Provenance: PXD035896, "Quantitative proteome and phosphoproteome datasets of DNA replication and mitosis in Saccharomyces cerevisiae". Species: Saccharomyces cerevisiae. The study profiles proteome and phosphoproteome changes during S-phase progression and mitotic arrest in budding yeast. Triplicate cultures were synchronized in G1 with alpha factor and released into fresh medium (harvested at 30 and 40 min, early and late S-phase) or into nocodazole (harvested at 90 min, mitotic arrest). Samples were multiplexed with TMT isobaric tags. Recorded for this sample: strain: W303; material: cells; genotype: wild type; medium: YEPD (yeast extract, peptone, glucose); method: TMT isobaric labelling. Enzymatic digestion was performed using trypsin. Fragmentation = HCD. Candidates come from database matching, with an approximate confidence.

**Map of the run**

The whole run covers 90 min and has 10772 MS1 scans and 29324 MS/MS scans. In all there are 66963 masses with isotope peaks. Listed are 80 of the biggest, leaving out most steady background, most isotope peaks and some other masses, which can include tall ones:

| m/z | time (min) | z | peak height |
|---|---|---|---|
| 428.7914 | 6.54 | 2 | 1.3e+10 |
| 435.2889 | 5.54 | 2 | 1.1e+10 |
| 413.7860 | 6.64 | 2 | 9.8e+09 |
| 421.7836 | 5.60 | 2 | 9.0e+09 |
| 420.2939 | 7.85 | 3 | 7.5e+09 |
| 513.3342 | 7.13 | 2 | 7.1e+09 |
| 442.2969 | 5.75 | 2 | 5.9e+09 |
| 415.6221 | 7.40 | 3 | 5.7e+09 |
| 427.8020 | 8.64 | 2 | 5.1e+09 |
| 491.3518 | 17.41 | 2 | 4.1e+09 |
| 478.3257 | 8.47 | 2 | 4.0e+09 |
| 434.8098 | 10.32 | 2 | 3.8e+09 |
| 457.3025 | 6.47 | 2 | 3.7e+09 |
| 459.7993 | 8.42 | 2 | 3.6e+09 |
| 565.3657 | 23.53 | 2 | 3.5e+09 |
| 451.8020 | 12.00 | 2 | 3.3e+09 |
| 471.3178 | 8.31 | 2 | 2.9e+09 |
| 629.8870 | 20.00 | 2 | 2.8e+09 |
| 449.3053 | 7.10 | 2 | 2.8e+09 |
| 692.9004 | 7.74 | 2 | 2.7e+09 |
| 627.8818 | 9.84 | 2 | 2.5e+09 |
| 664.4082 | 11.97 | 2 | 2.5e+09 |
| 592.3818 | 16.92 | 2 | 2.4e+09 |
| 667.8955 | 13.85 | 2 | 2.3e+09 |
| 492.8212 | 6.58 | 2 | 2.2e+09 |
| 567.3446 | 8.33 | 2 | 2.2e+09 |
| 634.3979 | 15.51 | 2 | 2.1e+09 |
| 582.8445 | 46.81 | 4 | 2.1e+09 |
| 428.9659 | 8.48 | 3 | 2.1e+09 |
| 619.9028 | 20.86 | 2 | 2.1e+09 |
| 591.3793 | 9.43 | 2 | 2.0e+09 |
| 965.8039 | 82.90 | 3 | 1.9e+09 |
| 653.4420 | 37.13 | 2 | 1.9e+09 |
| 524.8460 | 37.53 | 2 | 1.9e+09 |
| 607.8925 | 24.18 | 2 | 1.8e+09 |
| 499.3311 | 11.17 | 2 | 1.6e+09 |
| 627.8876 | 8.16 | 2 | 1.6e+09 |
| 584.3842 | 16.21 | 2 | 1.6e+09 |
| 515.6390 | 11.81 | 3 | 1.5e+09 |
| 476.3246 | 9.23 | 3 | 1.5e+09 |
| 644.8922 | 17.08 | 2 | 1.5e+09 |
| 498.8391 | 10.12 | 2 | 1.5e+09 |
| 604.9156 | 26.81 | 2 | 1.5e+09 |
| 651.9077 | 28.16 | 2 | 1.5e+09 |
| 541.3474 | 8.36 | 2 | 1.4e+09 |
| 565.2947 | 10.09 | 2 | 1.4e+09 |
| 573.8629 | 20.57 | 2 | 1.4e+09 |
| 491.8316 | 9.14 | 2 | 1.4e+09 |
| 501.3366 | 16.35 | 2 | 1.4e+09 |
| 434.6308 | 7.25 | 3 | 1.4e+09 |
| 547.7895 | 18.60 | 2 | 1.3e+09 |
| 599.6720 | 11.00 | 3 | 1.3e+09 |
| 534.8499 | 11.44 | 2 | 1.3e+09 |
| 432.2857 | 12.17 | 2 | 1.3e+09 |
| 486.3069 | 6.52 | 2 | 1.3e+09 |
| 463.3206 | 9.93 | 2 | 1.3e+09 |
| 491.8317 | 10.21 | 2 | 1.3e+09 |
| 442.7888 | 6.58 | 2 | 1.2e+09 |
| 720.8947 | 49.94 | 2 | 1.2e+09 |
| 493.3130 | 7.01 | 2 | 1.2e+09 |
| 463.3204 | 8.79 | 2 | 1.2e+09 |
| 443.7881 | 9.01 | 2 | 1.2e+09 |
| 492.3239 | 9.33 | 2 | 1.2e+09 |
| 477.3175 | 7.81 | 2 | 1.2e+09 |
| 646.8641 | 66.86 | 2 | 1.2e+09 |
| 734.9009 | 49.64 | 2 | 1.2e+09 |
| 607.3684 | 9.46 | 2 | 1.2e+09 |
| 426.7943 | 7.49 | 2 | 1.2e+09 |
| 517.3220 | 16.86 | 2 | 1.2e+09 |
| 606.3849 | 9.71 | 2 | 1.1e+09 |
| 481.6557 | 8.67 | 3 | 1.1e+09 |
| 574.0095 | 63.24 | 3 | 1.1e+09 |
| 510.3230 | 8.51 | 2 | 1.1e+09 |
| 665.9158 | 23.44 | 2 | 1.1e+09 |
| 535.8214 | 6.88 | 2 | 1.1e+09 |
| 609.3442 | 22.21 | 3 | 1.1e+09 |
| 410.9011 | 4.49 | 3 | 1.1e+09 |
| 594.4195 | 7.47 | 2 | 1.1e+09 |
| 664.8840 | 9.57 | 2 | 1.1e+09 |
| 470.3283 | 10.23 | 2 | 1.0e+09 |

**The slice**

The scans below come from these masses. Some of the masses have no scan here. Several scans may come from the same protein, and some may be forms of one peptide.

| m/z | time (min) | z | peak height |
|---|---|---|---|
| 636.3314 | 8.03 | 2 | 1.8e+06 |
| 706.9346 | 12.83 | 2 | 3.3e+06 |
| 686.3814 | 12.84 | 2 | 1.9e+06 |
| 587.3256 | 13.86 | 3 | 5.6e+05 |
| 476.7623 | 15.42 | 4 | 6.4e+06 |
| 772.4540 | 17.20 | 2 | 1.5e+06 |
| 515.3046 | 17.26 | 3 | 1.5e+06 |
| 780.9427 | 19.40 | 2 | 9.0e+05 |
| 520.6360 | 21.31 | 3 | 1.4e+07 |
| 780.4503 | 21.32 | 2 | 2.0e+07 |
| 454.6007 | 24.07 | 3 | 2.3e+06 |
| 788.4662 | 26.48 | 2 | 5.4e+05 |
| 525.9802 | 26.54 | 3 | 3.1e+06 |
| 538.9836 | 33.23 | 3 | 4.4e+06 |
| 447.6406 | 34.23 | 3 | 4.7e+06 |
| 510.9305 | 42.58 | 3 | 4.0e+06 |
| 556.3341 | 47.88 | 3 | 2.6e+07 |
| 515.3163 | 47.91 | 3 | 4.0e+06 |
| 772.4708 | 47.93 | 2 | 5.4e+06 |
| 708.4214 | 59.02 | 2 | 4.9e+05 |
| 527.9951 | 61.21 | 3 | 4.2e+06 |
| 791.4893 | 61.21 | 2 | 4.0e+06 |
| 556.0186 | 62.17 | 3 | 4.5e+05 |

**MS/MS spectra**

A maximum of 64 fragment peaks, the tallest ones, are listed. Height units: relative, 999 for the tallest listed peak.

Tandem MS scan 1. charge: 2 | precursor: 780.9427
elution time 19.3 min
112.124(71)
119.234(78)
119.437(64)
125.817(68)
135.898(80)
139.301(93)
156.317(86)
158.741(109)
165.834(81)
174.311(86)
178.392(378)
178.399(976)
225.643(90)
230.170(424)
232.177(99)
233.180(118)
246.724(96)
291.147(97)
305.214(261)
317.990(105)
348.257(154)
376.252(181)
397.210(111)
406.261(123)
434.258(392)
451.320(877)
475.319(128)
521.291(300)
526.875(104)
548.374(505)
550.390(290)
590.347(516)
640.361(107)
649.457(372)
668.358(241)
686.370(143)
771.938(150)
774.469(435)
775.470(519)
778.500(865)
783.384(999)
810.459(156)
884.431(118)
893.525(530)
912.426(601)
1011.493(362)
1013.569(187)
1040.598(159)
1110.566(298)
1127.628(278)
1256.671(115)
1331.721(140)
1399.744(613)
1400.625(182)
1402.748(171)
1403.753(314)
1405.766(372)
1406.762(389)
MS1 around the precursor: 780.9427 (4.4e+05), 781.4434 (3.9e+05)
Ions assigned: 451.32 (y1); 550.39 (y2); 649.46 (y3); 778.50 (y4); 893.53 (y5); 1040.60 (y6); 1127.63 (y7); 434.26 (b1); 521.29 (b2); 668.36 (b3); 783.38 (b4); 912.43 (b5); 1011.49 (b6); 1110.57 (b7); 406.26 (a1); 640.36 (a3); 884.43 (a5); 771.94 (parent-H2O++); 305.21 (intact tag)
Shortlist:
* (tmtpro)-ESFN(deam)EVVK(tmtpro), probability 0.99

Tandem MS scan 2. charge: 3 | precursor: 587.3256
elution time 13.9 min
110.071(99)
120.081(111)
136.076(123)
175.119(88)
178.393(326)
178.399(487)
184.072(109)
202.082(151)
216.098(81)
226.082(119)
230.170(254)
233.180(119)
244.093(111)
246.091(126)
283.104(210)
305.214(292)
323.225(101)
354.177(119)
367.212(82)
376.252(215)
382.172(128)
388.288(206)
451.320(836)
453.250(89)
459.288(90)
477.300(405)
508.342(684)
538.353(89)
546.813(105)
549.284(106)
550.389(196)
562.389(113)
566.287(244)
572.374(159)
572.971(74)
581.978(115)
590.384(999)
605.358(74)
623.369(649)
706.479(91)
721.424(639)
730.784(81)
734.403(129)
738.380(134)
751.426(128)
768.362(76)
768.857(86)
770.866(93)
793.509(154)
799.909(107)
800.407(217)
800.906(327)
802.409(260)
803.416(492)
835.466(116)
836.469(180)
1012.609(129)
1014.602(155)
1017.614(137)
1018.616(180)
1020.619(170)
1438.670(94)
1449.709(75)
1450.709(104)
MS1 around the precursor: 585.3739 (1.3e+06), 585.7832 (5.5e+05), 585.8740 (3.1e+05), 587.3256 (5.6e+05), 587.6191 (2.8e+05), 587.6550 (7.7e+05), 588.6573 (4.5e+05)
Ions assigned: 451.32 (y1); 508.34 (y2); 623.37 (y3); 751.43 (y4); 376.25 (b1); 477.30 (b2); 590.38 (b3); 721.42 (b4); 835.47 (b5); 605.36 (y3-H2O); 734.40 (y4-NH3); 367.21 (y4-H2O++); 459.29 (b2-H2O); 572.37 (b3-H2O); 562.39 (a3); 184.07 (int(NS-H2O)); 202.08 (int(NS)); 216.10 (int(SQ)); 244.09 (int(QD)); 246.09 (int(MN)); 305.21 (intact tag)
Shortlist:
* (tmtpro)-ATLMNSSQDGK(tmtpro), probability 0.90

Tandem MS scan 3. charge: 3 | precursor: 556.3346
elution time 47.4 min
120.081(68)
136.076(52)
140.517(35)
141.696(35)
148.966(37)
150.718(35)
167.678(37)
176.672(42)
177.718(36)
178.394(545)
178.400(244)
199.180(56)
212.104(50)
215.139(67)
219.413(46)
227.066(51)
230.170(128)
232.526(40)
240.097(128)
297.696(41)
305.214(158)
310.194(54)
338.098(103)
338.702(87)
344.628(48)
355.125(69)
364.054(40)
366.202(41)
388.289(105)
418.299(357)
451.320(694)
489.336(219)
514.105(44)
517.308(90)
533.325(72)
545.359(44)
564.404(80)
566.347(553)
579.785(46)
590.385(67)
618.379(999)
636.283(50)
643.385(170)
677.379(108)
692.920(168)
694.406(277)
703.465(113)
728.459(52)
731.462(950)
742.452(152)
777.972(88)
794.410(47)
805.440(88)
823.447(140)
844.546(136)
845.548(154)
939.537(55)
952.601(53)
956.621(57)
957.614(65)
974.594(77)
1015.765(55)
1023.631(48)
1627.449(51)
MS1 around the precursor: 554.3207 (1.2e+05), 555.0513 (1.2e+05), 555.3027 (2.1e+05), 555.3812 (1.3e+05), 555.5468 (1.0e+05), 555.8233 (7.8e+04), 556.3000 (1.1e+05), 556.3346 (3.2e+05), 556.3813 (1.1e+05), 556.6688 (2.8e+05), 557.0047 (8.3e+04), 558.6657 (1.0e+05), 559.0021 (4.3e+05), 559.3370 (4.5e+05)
Ions assigned: 451.32 (y1); 566.35 (y2); 694.41 (y3); 823.45 (y4); 418.30 (b1); 489.34 (b2); 618.38 (b3); 731.46 (b4); 844.55 (b5); 677.38 (y3-NH3); 338.70 (y3-H2O++); 805.44 (y4-H2O); 590.39 (a3); 703.47 (a4); 305.21 (intact tag)
Shortlist:
* (tmtpro)-LAELIEQDK(tmtpro), probability 0.99

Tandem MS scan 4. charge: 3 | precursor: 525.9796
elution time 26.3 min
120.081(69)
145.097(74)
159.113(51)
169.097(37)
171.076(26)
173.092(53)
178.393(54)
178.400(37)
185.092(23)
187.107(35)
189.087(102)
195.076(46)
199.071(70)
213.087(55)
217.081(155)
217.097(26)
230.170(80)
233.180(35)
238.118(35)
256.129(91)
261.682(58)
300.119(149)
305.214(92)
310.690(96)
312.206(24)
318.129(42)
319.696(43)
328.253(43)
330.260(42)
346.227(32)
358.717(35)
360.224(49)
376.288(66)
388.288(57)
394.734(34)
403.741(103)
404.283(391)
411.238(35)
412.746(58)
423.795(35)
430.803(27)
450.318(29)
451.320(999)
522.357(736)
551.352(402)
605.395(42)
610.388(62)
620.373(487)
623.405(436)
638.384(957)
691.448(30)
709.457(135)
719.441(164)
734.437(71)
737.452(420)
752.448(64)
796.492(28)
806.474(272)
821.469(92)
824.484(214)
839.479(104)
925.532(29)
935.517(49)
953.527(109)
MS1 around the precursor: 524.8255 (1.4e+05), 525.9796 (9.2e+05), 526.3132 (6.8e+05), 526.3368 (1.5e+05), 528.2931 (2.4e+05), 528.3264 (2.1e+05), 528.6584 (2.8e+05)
Ions assigned: 451.32 (y1); 522.36 (y2); 261.68 (y2++); 623.41 (y3); 312.21 (y3++); 752.45 (y4); 839.48 (y5); 404.28 (b1); 551.35 (b2); 638.38 (b3); 737.45 (b4); 824.48 (b5); 953.53 (b6); 605.40 (y3-H2O); 734.44 (y4-H2O); 821.47 (y5-H2O); 411.24 (y5-H2O++); 620.37 (b3-H2O); 719.44 (b4-H2O); 806.47 (b5-H2O); 935.52 (b6-H2O); 376.29 (a1); 610.39 (a3); 709.46 (a4); 796.49 (a5); 925.53 (a6); 145.10 (int(TA-CO)); 159.11 (int(SV-CO)); 169.10 (int(SV-H2O)); 173.09 (int(TA)); 187.11 (int(SV)); 189.09 (int(SE-CO)); 199.07 (int(SE-H2O)); 217.08 (int(SE)); 300.12 (int(SET-H2O)); 318.13 (int(SET)); 120.08 (imm F); 305.21 (intact tag)
Shortlist:
* (tmtpro)-VFSVSETAK(tmtpro), probability 0.99

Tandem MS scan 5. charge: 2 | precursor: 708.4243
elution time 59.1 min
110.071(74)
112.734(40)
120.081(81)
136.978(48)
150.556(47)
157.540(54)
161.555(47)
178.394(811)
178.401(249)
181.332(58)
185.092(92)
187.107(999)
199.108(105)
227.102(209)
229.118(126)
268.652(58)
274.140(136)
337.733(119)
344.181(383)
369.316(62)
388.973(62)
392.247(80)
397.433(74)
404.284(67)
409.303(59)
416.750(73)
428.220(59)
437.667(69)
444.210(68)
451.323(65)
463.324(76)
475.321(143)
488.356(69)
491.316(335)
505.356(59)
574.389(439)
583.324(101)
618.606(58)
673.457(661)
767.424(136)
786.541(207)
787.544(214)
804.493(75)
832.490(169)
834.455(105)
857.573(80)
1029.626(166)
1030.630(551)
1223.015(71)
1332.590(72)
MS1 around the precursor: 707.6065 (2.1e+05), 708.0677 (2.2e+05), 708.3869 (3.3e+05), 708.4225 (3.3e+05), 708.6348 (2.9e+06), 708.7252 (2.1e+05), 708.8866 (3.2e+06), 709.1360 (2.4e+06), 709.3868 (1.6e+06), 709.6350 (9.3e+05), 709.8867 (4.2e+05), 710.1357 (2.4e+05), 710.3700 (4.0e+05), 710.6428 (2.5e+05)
Ions assigned: 187.11 (y2); 274.14 (y3); 475.32 (b2); 574.39 (b3); 673.46 (b4); 786.54 (b5); 857.57 (b6); 1029.63 (b8)
Shortlist:
* (tmtpro)-GLVVIAGDISPA, probability 0.99

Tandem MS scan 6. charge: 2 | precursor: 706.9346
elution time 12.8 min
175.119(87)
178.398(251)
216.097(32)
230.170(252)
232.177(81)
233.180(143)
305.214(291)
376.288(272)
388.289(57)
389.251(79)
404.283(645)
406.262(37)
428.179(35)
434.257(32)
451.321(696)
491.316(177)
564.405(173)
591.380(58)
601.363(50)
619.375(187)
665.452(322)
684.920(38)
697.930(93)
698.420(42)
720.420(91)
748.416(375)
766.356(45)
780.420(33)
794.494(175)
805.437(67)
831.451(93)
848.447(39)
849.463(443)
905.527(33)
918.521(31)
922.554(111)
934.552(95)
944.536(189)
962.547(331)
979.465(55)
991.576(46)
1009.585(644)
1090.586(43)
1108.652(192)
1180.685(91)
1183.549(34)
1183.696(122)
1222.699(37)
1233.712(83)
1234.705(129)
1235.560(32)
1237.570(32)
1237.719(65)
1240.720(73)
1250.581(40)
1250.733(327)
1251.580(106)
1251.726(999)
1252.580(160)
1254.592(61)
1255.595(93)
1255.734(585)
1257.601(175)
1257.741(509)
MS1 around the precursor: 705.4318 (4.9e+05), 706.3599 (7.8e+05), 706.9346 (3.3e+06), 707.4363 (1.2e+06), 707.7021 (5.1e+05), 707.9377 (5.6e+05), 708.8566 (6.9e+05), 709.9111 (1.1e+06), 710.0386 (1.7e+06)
Ions assigned: 451.32 (y1); 564.41 (y2); 665.45 (y3); 794.49 (y4); 922.55 (y5); 1009.59 (y6); 404.28 (b1); 491.32 (b2); 619.38 (b3); 748.42 (b4); 849.46 (b5); 962.55 (b6); 905.53 (y5-NH3); 991.58 (y6-H2O); 601.36 (b3-H2O); 831.45 (b5-H2O); 944.54 (b6-H2O); 376.29 (a1); 591.38 (a3); 720.42 (a4); 934.55 (a6); 697.93 (parent-H2O++); 698.42 (parent-NH3++); 216.10 (int(SQ)); 305.21 (intact tag)
Shortlist:
* (tmtpro)-VSQETIK(tmtpro), probability 0.99

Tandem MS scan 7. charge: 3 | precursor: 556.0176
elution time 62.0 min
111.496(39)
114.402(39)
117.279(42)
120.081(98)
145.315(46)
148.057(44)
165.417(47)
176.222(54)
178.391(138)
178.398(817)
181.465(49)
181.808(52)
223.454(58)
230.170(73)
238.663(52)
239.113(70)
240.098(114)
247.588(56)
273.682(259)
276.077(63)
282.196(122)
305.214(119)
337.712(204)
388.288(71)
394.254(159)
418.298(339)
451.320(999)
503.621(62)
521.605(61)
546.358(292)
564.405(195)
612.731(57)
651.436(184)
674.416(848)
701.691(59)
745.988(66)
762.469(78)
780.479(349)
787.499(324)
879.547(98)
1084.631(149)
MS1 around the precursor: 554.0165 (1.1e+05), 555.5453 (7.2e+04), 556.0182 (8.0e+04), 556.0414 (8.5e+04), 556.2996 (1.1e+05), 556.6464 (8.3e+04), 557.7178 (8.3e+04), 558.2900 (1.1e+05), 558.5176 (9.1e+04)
Ions assigned: 451.32 (y1); 564.41 (y2); 651.44 (y3); 780.48 (y4); 879.55 (y5); 418.30 (b1); 546.36 (b2); 674.42 (b3); 787.50 (b4); 762.47 (y4-H2O); 1084.63 (b7-H2O); 305.21 (intact tag)
Shortlist:
* (tmtpro)-IQQLVESIK(tmtpro), probability 0.99

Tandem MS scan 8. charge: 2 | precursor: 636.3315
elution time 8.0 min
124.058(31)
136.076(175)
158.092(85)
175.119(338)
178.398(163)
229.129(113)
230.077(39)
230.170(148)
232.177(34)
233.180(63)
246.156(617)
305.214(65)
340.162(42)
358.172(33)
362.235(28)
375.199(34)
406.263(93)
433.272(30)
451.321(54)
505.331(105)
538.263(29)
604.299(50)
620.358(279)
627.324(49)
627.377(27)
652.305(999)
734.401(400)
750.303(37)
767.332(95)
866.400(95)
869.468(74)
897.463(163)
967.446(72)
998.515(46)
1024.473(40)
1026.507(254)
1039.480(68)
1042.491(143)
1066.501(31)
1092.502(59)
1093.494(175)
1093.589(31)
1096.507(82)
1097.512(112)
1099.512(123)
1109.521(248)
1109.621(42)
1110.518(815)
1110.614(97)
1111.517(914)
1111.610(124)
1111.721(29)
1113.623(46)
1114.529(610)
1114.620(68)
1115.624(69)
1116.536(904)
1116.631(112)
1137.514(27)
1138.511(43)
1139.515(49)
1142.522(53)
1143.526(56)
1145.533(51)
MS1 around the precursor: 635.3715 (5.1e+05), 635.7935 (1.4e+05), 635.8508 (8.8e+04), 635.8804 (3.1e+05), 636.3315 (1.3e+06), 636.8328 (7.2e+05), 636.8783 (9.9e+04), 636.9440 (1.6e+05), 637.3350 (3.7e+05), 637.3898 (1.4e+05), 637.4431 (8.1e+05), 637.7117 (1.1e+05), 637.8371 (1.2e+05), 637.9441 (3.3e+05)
Ions assigned: 175.12 (y1); 246.16 (y2); 375.20 (y3); 538.26 (y4); 652.31 (y5); 767.33 (y6); 866.40 (y7); 406.26 (b1); 505.33 (b2); 620.36 (b3); 734.40 (b4); 897.46 (b5); 1026.51 (b6); 158.09 (y1-NH3); 229.13 (y2-NH3); 358.17 (y3-NH3); 750.30 (y6-NH3); 869.47 (a5); 998.52 (a6); 627.32 (parent-H2O++); 136.08 (imm Y); 305.21 (intact tag)
Shortlist:
* (tmtpro)-TVDNYEAR, probability 0.99

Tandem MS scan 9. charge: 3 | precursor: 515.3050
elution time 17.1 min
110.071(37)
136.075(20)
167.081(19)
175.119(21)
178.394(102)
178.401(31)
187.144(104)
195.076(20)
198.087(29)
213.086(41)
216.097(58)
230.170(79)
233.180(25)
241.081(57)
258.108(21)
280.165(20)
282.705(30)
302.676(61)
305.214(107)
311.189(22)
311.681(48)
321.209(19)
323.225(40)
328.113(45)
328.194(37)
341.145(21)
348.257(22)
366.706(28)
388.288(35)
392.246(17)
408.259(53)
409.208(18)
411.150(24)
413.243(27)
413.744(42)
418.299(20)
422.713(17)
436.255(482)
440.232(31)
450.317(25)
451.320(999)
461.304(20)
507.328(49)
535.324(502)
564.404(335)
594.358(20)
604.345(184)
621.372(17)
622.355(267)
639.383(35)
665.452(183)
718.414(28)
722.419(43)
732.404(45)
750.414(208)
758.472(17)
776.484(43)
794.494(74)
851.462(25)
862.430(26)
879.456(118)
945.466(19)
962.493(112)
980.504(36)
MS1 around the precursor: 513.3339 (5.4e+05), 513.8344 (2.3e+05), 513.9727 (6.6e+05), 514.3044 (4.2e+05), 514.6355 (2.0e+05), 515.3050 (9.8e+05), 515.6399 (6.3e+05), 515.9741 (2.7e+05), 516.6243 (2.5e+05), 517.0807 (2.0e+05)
Against scan 6, the neutral mass is about 131.04 Da heavier. Recurring here: scan 6's y1, y2, y3 and y4. Moved by the same mass: that scan's b1 to 535.32 (b2 here), b2 to 622.36 (b3 here), b3 to 750.41 (b4 here), b4 to 879.46 (b5 here), b5 to 980.50 (b6 here).
Ions assigned: 451.32 (y1); 564.40 (y2); 282.71 (y2++); 665.45 (y3); 794.49 (y4); 436.26 (b1); 535.32 (b2); 622.36 (b3); 750.41 (b4); 879.46 (b5); 980.50 (b6); 776.48 (y4-H2O); 604.35 (b3-H2O); 732.40 (b4-H2O); 862.43 (b5-NH3); 962.49 (b6-H2O); 408.26 (a1); 507.33 (a2); 594.36 (a3); 722.42 (a4); 851.46 (a5); 198.09 (int(SQ-H2O)); 216.10 (int(SQ)); 258.11 (int(QE)); 305.21 (intact tag)
Shortlist:
* (tmtpro)-MVSQETIK(tmtpro), probability 0.99

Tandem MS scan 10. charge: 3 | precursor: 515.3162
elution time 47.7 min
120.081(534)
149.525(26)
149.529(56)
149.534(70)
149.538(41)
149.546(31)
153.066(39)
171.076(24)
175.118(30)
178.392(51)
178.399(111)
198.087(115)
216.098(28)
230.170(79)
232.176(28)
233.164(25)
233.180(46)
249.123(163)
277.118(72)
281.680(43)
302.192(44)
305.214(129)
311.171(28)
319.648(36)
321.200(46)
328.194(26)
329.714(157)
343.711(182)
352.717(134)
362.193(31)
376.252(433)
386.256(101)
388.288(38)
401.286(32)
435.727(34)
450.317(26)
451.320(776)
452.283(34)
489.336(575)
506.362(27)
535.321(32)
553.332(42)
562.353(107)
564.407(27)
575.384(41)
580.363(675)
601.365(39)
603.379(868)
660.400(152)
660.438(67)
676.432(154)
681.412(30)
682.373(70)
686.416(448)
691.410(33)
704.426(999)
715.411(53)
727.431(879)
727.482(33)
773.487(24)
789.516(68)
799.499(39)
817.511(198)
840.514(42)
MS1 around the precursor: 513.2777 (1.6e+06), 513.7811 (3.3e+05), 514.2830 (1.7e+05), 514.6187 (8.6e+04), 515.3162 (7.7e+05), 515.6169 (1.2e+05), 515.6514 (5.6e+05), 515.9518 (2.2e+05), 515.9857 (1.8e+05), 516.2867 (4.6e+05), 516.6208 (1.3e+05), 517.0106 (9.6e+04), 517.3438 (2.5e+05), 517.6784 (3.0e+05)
Ions assigned: 451.32 (y1); 580.36 (y2); 727.43 (y3); 840.51 (y4); 376.25 (b1); 489.34 (b2); 603.38 (b3); 704.43 (b4); 817.51 (b5); 562.35 (y2-H2O); 281.68 (y2-H2O++); 686.42 (b4-H2O); 799.50 (b5-H2O); 575.38 (a3); 676.43 (a4); 789.52 (a5); 198.09 (int(NT-H2O)); 216.10 (int(NT)); 249.12 (int(FE-CO)); 277.12 (int(FE)); 120.08 (imm F); 305.21 (intact tag)
Shortlist:
* (tmtpro)-ALNTLFEK(tmtpro), probability 0.99

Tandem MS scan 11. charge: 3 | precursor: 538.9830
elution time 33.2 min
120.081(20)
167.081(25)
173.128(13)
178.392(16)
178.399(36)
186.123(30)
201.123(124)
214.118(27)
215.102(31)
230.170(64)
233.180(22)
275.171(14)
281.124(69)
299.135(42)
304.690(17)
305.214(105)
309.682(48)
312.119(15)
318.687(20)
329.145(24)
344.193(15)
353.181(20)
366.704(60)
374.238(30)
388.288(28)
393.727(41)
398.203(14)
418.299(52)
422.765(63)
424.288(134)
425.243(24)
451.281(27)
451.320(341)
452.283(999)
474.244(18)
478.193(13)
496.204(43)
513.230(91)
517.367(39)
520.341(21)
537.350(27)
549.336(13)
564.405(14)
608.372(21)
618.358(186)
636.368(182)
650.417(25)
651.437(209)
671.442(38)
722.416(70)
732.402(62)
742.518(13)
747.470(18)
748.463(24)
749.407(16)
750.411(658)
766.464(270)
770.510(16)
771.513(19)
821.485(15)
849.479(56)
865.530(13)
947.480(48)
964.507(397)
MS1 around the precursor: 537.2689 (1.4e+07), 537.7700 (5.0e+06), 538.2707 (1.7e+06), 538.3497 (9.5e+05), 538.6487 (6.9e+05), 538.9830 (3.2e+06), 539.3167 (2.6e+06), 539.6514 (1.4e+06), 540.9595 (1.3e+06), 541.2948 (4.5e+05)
Ions assigned: 451.32 (y1); 651.44 (y3); 766.46 (y4); 865.53 (y5); 452.28 (b1); 549.34 (b2); 636.37 (b3); 750.41 (b4); 849.48 (b5); 964.51 (b6); 520.34 (y2-H2O); 618.36 (b3-H2O); 732.40 (b4-H2O); 947.48 (b6-NH3); 424.29 (a1); 608.37 (a3); 722.42 (a4); 821.49 (a5); 173.13 (int(IS-CO)); 186.12 (int(NV-CO)); 201.12 (int(IS)); 214.12 (int(NV)); 215.10 (int(VD)); 281.12 (int(PSN-H2O)); 299.14 (int(PSN)); 329.15 (int(NVD)); 398.20 (int(PSNV)); 513.23 (int(PSNVD)); 120.08 (imm F); 305.21 (intact tag)
Shortlist:
* (tmtpro)-FPSNVDISK(tmtpro), probability 0.99

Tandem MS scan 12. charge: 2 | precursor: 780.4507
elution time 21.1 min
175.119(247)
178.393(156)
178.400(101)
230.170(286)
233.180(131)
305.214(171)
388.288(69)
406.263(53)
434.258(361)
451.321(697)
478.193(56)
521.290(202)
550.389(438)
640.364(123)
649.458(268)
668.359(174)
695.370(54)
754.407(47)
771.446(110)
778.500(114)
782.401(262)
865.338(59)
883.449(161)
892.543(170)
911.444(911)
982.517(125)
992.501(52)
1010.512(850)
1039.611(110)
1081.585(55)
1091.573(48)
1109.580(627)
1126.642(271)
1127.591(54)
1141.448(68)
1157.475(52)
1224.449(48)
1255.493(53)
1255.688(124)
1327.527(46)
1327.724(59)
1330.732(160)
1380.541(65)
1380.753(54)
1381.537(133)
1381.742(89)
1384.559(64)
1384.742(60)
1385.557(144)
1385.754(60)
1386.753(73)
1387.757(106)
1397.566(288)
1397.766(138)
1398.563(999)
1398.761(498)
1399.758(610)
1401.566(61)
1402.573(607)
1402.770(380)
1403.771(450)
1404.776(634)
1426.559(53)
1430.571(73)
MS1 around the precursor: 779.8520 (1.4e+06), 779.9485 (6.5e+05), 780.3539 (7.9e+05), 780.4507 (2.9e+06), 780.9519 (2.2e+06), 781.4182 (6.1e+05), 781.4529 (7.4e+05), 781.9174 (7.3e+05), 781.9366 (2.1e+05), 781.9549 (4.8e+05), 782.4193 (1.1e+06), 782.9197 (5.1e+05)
Relative to scan 1, the neutral mass is about 0.98 Da lighter. Shared peaks include that scan's b1, b2, b3, y1, y2, y3 and y4. Moved by the same mass: scan 1's b4 to 782.40, b5 to 911.44, b6 to 1010.51, b7 to 1109.58, y5 to 892.54.
Ions assigned: 451.32 (y1); 550.39 (y2); 649.46 (y3); 778.50 (y4); 892.54 (y5); 1039.61 (y6); 1126.64 (y7); 434.26 (b1); 521.29 (b2); 668.36 (b3); 782.40 (b4); 911.44 (b5); 1010.51 (b6); 1109.58 (b7); 992.50 (b6-H2O); 1091.57 (b7-H2O); 406.26 (a1); 640.36 (a3); 754.41 (a4); 883.45 (a5); 982.52 (a6); 1081.59 (a7); 771.45 (parent-H2O++); 478.19 (int(SFNE)); 305.21 (intact tag)
Shortlist:
* (tmtpro)-ESFNEVVK(tmtpro), probability 0.99

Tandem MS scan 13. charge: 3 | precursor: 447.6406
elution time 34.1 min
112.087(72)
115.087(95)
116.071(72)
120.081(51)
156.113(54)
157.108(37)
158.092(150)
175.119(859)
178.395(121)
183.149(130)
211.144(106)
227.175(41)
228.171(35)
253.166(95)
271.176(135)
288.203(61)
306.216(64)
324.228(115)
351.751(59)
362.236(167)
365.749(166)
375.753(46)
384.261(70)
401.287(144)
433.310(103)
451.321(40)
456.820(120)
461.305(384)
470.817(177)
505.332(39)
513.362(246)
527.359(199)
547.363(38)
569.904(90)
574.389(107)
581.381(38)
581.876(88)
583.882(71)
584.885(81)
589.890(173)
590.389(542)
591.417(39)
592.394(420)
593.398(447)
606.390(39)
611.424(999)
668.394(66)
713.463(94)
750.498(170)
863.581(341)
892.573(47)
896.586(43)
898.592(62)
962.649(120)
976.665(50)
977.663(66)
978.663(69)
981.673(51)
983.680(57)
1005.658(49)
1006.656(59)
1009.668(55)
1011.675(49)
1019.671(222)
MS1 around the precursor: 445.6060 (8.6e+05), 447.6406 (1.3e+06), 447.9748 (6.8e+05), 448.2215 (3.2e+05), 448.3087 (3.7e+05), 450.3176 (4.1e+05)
Ions assigned: 175.12 (y1); 288.20 (y2); 401.29 (y3); 611.42 (y5); 306.22 (y5++); 362.24 (b1); 461.31 (b2); 574.39 (b3); 365.75 (b4++); 470.82 (b6++); 527.36 (b7++); 157.11 (y1-H2O); 158.09 (y1-NH3); 271.18 (y2-NH3); 750.50 (y6-NH3); 375.75 (y6-NH3++); 863.58 (y7-NH3); 962.65 (y8-NH3); 713.46 (b4-NH3); 433.31 (a2); 183.15 (int(PI-CO)); 211.14 (int(PI)); 227.18 (int(IL)); 324.23 (int(PIL)); 112.09 (imm R-NH3)
Shortlist:
* (tmtpro)-GVLRPILLR, probability 0.99

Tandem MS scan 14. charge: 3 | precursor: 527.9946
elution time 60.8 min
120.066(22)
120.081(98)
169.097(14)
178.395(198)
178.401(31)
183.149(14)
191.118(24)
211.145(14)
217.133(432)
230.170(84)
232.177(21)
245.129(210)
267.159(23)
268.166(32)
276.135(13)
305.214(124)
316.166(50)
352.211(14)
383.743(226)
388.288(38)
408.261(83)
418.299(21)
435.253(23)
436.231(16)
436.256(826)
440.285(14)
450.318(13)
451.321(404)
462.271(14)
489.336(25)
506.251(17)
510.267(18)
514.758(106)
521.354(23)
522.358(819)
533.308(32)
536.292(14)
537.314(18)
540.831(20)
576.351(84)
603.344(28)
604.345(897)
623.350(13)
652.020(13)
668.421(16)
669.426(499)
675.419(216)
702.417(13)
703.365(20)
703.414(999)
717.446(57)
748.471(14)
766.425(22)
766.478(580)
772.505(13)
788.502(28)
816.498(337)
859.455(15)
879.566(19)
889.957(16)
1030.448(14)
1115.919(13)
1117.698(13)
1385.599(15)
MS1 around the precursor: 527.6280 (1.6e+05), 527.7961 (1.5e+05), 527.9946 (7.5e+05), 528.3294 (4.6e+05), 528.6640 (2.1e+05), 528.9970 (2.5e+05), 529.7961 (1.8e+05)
Ions assigned: 451.32 (y1); 522.36 (y2); 669.43 (y3); 766.48 (y4); 383.74 (y4++); 879.57 (y5); 440.29 (y5++); 436.26 (b1); 533.31 (b2); 604.35 (b3); 703.41 (b4); 816.50 (b5); 748.47 (y4-H2O); 408.26 (a1); 576.35 (a3); 675.42 (a4); 788.50 (a5); 169.10 (int(PA)); 183.15 (int(LP-CO)); 211.15 (int(LP)); 217.13 (int(PF-CO)); 245.13 (int(PF)); 268.17 (int(PAV)); 316.17 (int(PFA)); 120.08 (imm F); 305.21 (intact tag)
Shortlist:
* (tmtpro)-MPAVLPFAK(tmtpro), probability 0.99

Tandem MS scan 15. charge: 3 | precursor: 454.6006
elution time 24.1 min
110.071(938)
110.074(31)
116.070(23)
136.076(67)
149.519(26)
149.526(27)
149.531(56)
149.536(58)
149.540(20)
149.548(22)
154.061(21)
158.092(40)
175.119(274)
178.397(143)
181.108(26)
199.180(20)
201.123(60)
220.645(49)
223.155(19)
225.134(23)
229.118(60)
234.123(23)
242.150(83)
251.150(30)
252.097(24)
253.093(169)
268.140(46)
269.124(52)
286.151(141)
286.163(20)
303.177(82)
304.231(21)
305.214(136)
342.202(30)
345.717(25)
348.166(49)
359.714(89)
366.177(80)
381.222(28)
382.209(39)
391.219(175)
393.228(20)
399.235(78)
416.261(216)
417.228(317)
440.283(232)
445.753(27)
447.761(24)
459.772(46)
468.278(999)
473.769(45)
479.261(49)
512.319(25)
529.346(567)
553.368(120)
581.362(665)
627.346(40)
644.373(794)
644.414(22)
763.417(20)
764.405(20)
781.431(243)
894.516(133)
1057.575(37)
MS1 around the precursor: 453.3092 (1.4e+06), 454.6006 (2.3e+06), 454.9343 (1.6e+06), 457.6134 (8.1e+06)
Ions assigned: 175.12 (y1); 303.18 (y2); 416.26 (y3); 529.35 (y4); 644.37 (y5); 781.43 (y6); 391.22 (y6++); 894.52 (y7); 447.76 (y7++); 468.28 (b1); 581.36 (b2); 359.71 (b3++); 417.23 (b4++); 473.77 (b5++); 158.09 (y1-NH3); 286.15 (y2-NH3); 399.24 (y3-NH3); 512.32 (y4-NH3); 627.35 (y5-NH3); 763.42 (y6-H2O); 764.41 (y6-NH3); 440.28 (a1); 553.37 (a2); 201.12 (int(DI-CO)); 223.16 (int(LH-CO)); 229.12 (int(DI)); 242.15 (int(LQ)); 251.15 (int(LH)); 253.09 (int(HD)); 342.20 (int(DIL)); 366.18 (int(LHD)); 479.26 (int(LHDI)); 110.07 (imm H); 136.08 (imm Y); 305.21 (intact tag)
Shortlist:
* (tmtpro)-YLHDILQR, probability 0.99

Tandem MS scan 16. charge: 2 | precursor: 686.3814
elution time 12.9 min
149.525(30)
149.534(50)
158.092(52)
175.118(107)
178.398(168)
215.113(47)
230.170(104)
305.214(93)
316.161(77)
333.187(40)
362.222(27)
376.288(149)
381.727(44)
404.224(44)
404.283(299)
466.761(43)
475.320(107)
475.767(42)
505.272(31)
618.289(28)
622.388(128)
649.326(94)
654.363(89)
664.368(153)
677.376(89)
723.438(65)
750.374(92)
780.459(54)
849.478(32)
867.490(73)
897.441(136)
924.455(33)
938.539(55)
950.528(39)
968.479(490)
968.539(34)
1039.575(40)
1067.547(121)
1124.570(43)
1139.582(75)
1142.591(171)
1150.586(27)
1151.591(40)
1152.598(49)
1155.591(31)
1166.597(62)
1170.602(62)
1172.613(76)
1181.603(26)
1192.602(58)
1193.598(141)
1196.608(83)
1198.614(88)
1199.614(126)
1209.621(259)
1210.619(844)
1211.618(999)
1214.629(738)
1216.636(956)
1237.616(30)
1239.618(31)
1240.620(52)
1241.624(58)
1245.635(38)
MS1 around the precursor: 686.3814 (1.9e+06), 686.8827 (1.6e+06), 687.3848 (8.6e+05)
Ions assigned: 175.12 (y1); 333.19 (y3); 404.22 (y4); 505.27 (y5); 649.33 (y7); 750.37 (y8); 897.44 (y9); 968.48 (y10); 404.28 (b1); 475.32 (b2); 622.39 (b3); 723.44 (b4); 780.46 (b5); 867.49 (b6); 968.54 (b7); 1039.58 (b8); 158.09 (y1-NH3); 215.11 (y2-NH3); 316.16 (y3-NH3); 849.48 (b6-H2O); 950.53 (b7-H2O); 376.29 (a1); 677.38 (parent-H2O++); 305.21 (intact tag)
Shortlist:
* (tmtpro)-VAFTGSTATGR, probability 0.99

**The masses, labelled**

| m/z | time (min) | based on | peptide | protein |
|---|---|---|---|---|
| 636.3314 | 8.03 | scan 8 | (tmtpro)-TVDNYEAR | NHP2 |
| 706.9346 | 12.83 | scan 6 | (tmtpro)-VSQETIK(tmtpro) | GRX1 |
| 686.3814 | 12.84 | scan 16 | (tmtpro)-VAFTGSTATGR | ALD4 |
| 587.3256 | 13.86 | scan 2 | (tmtpro)-ATLMNSSQDGK(tmtpro) | UME6 |
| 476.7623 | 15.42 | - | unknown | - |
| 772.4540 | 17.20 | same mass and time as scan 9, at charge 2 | (tmtpro)-MVSQETIK(tmtpro) | GRX1 |
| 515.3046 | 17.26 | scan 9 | (tmtpro)-MVSQETIK(tmtpro) | GRX1 |
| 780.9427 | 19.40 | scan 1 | (tmtpro)-ESFN(deam)EVVK(tmtpro) | NHP2 |
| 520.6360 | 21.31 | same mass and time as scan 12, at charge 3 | (tmtpro)-ESFNEVVK(tmtpro) | NHP2 |
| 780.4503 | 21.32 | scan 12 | (tmtpro)-ESFNEVVK(tmtpro) | NHP2 |
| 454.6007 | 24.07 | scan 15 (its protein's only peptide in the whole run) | (tmtpro)-YLHDILQR | RSM24 (rests on one peptide) |
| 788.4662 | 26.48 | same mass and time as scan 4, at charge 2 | (tmtpro)-VFSVSETAK(tmtpro) | RPA34 |
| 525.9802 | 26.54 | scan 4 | (tmtpro)-VFSVSETAK(tmtpro) | RPA34 |
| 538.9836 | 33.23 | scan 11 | (tmtpro)-FPSNVDISK(tmtpro) | RPA34 |
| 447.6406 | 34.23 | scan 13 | (tmtpro)-GVLRPILLR | UME6 |
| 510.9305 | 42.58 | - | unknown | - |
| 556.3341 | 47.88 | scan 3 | (tmtpro)-LAELIEQDK(tmtpro) | ALD4 |
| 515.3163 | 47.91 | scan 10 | (tmtpro)-ALNTLFEK(tmtpro) | GRX1 |
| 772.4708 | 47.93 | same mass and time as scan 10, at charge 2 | (tmtpro)-ALNTLFEK(tmtpro) | GRX1 |
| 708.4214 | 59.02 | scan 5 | (tmtpro)-GLVVIAGDISPA | NHP2 |
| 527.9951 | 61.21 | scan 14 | (tmtpro)-MPAVLPFAK(tmtpro) | NHP2 |
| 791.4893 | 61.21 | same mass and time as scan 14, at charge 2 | (tmtpro)-MPAVLPFAK(tmtpro) | NHP2 |
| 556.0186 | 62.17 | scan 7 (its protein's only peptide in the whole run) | (tmtpro)-IQQLVESIK(tmtpro) | YSP2 (rests on one peptide) |

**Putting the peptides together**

- Scans 1, 5, 8, 12 and 14: 4 peptides of H/ACA ribonucleoprotein complex subunit NHP2 (NHP2, P32495). These scans cover residues 16-32, 73-84 and 144-151 of its 156 residues.
- Scans 2 and 13: 2 peptides of Transcriptional regulatory protein UME6 (UME6, P39001). These scans cover residues 41-51 and 570-578 of its 836 residues.
- Scans 3 and 16: 2 peptides of Potassium-activated aldehyde dehydrogenase, mitochondrial (ALD4, P46367). These scans cover residues 115-123 and 264-274 of its 519 residues.
- Scans 4 and 11: 2 peptides of DNA-directed RNA polymerase I subunit RPA34 (RPA34, P47006). These scans cover residues 58-66 and 136-144 of its 233 residues.
- Scans 6, 9 and 10: 3 peptides of Glutaredoxin-1 (GRX1, P25373). These scans cover residues 1-8 and 33-40 of its 110 residues.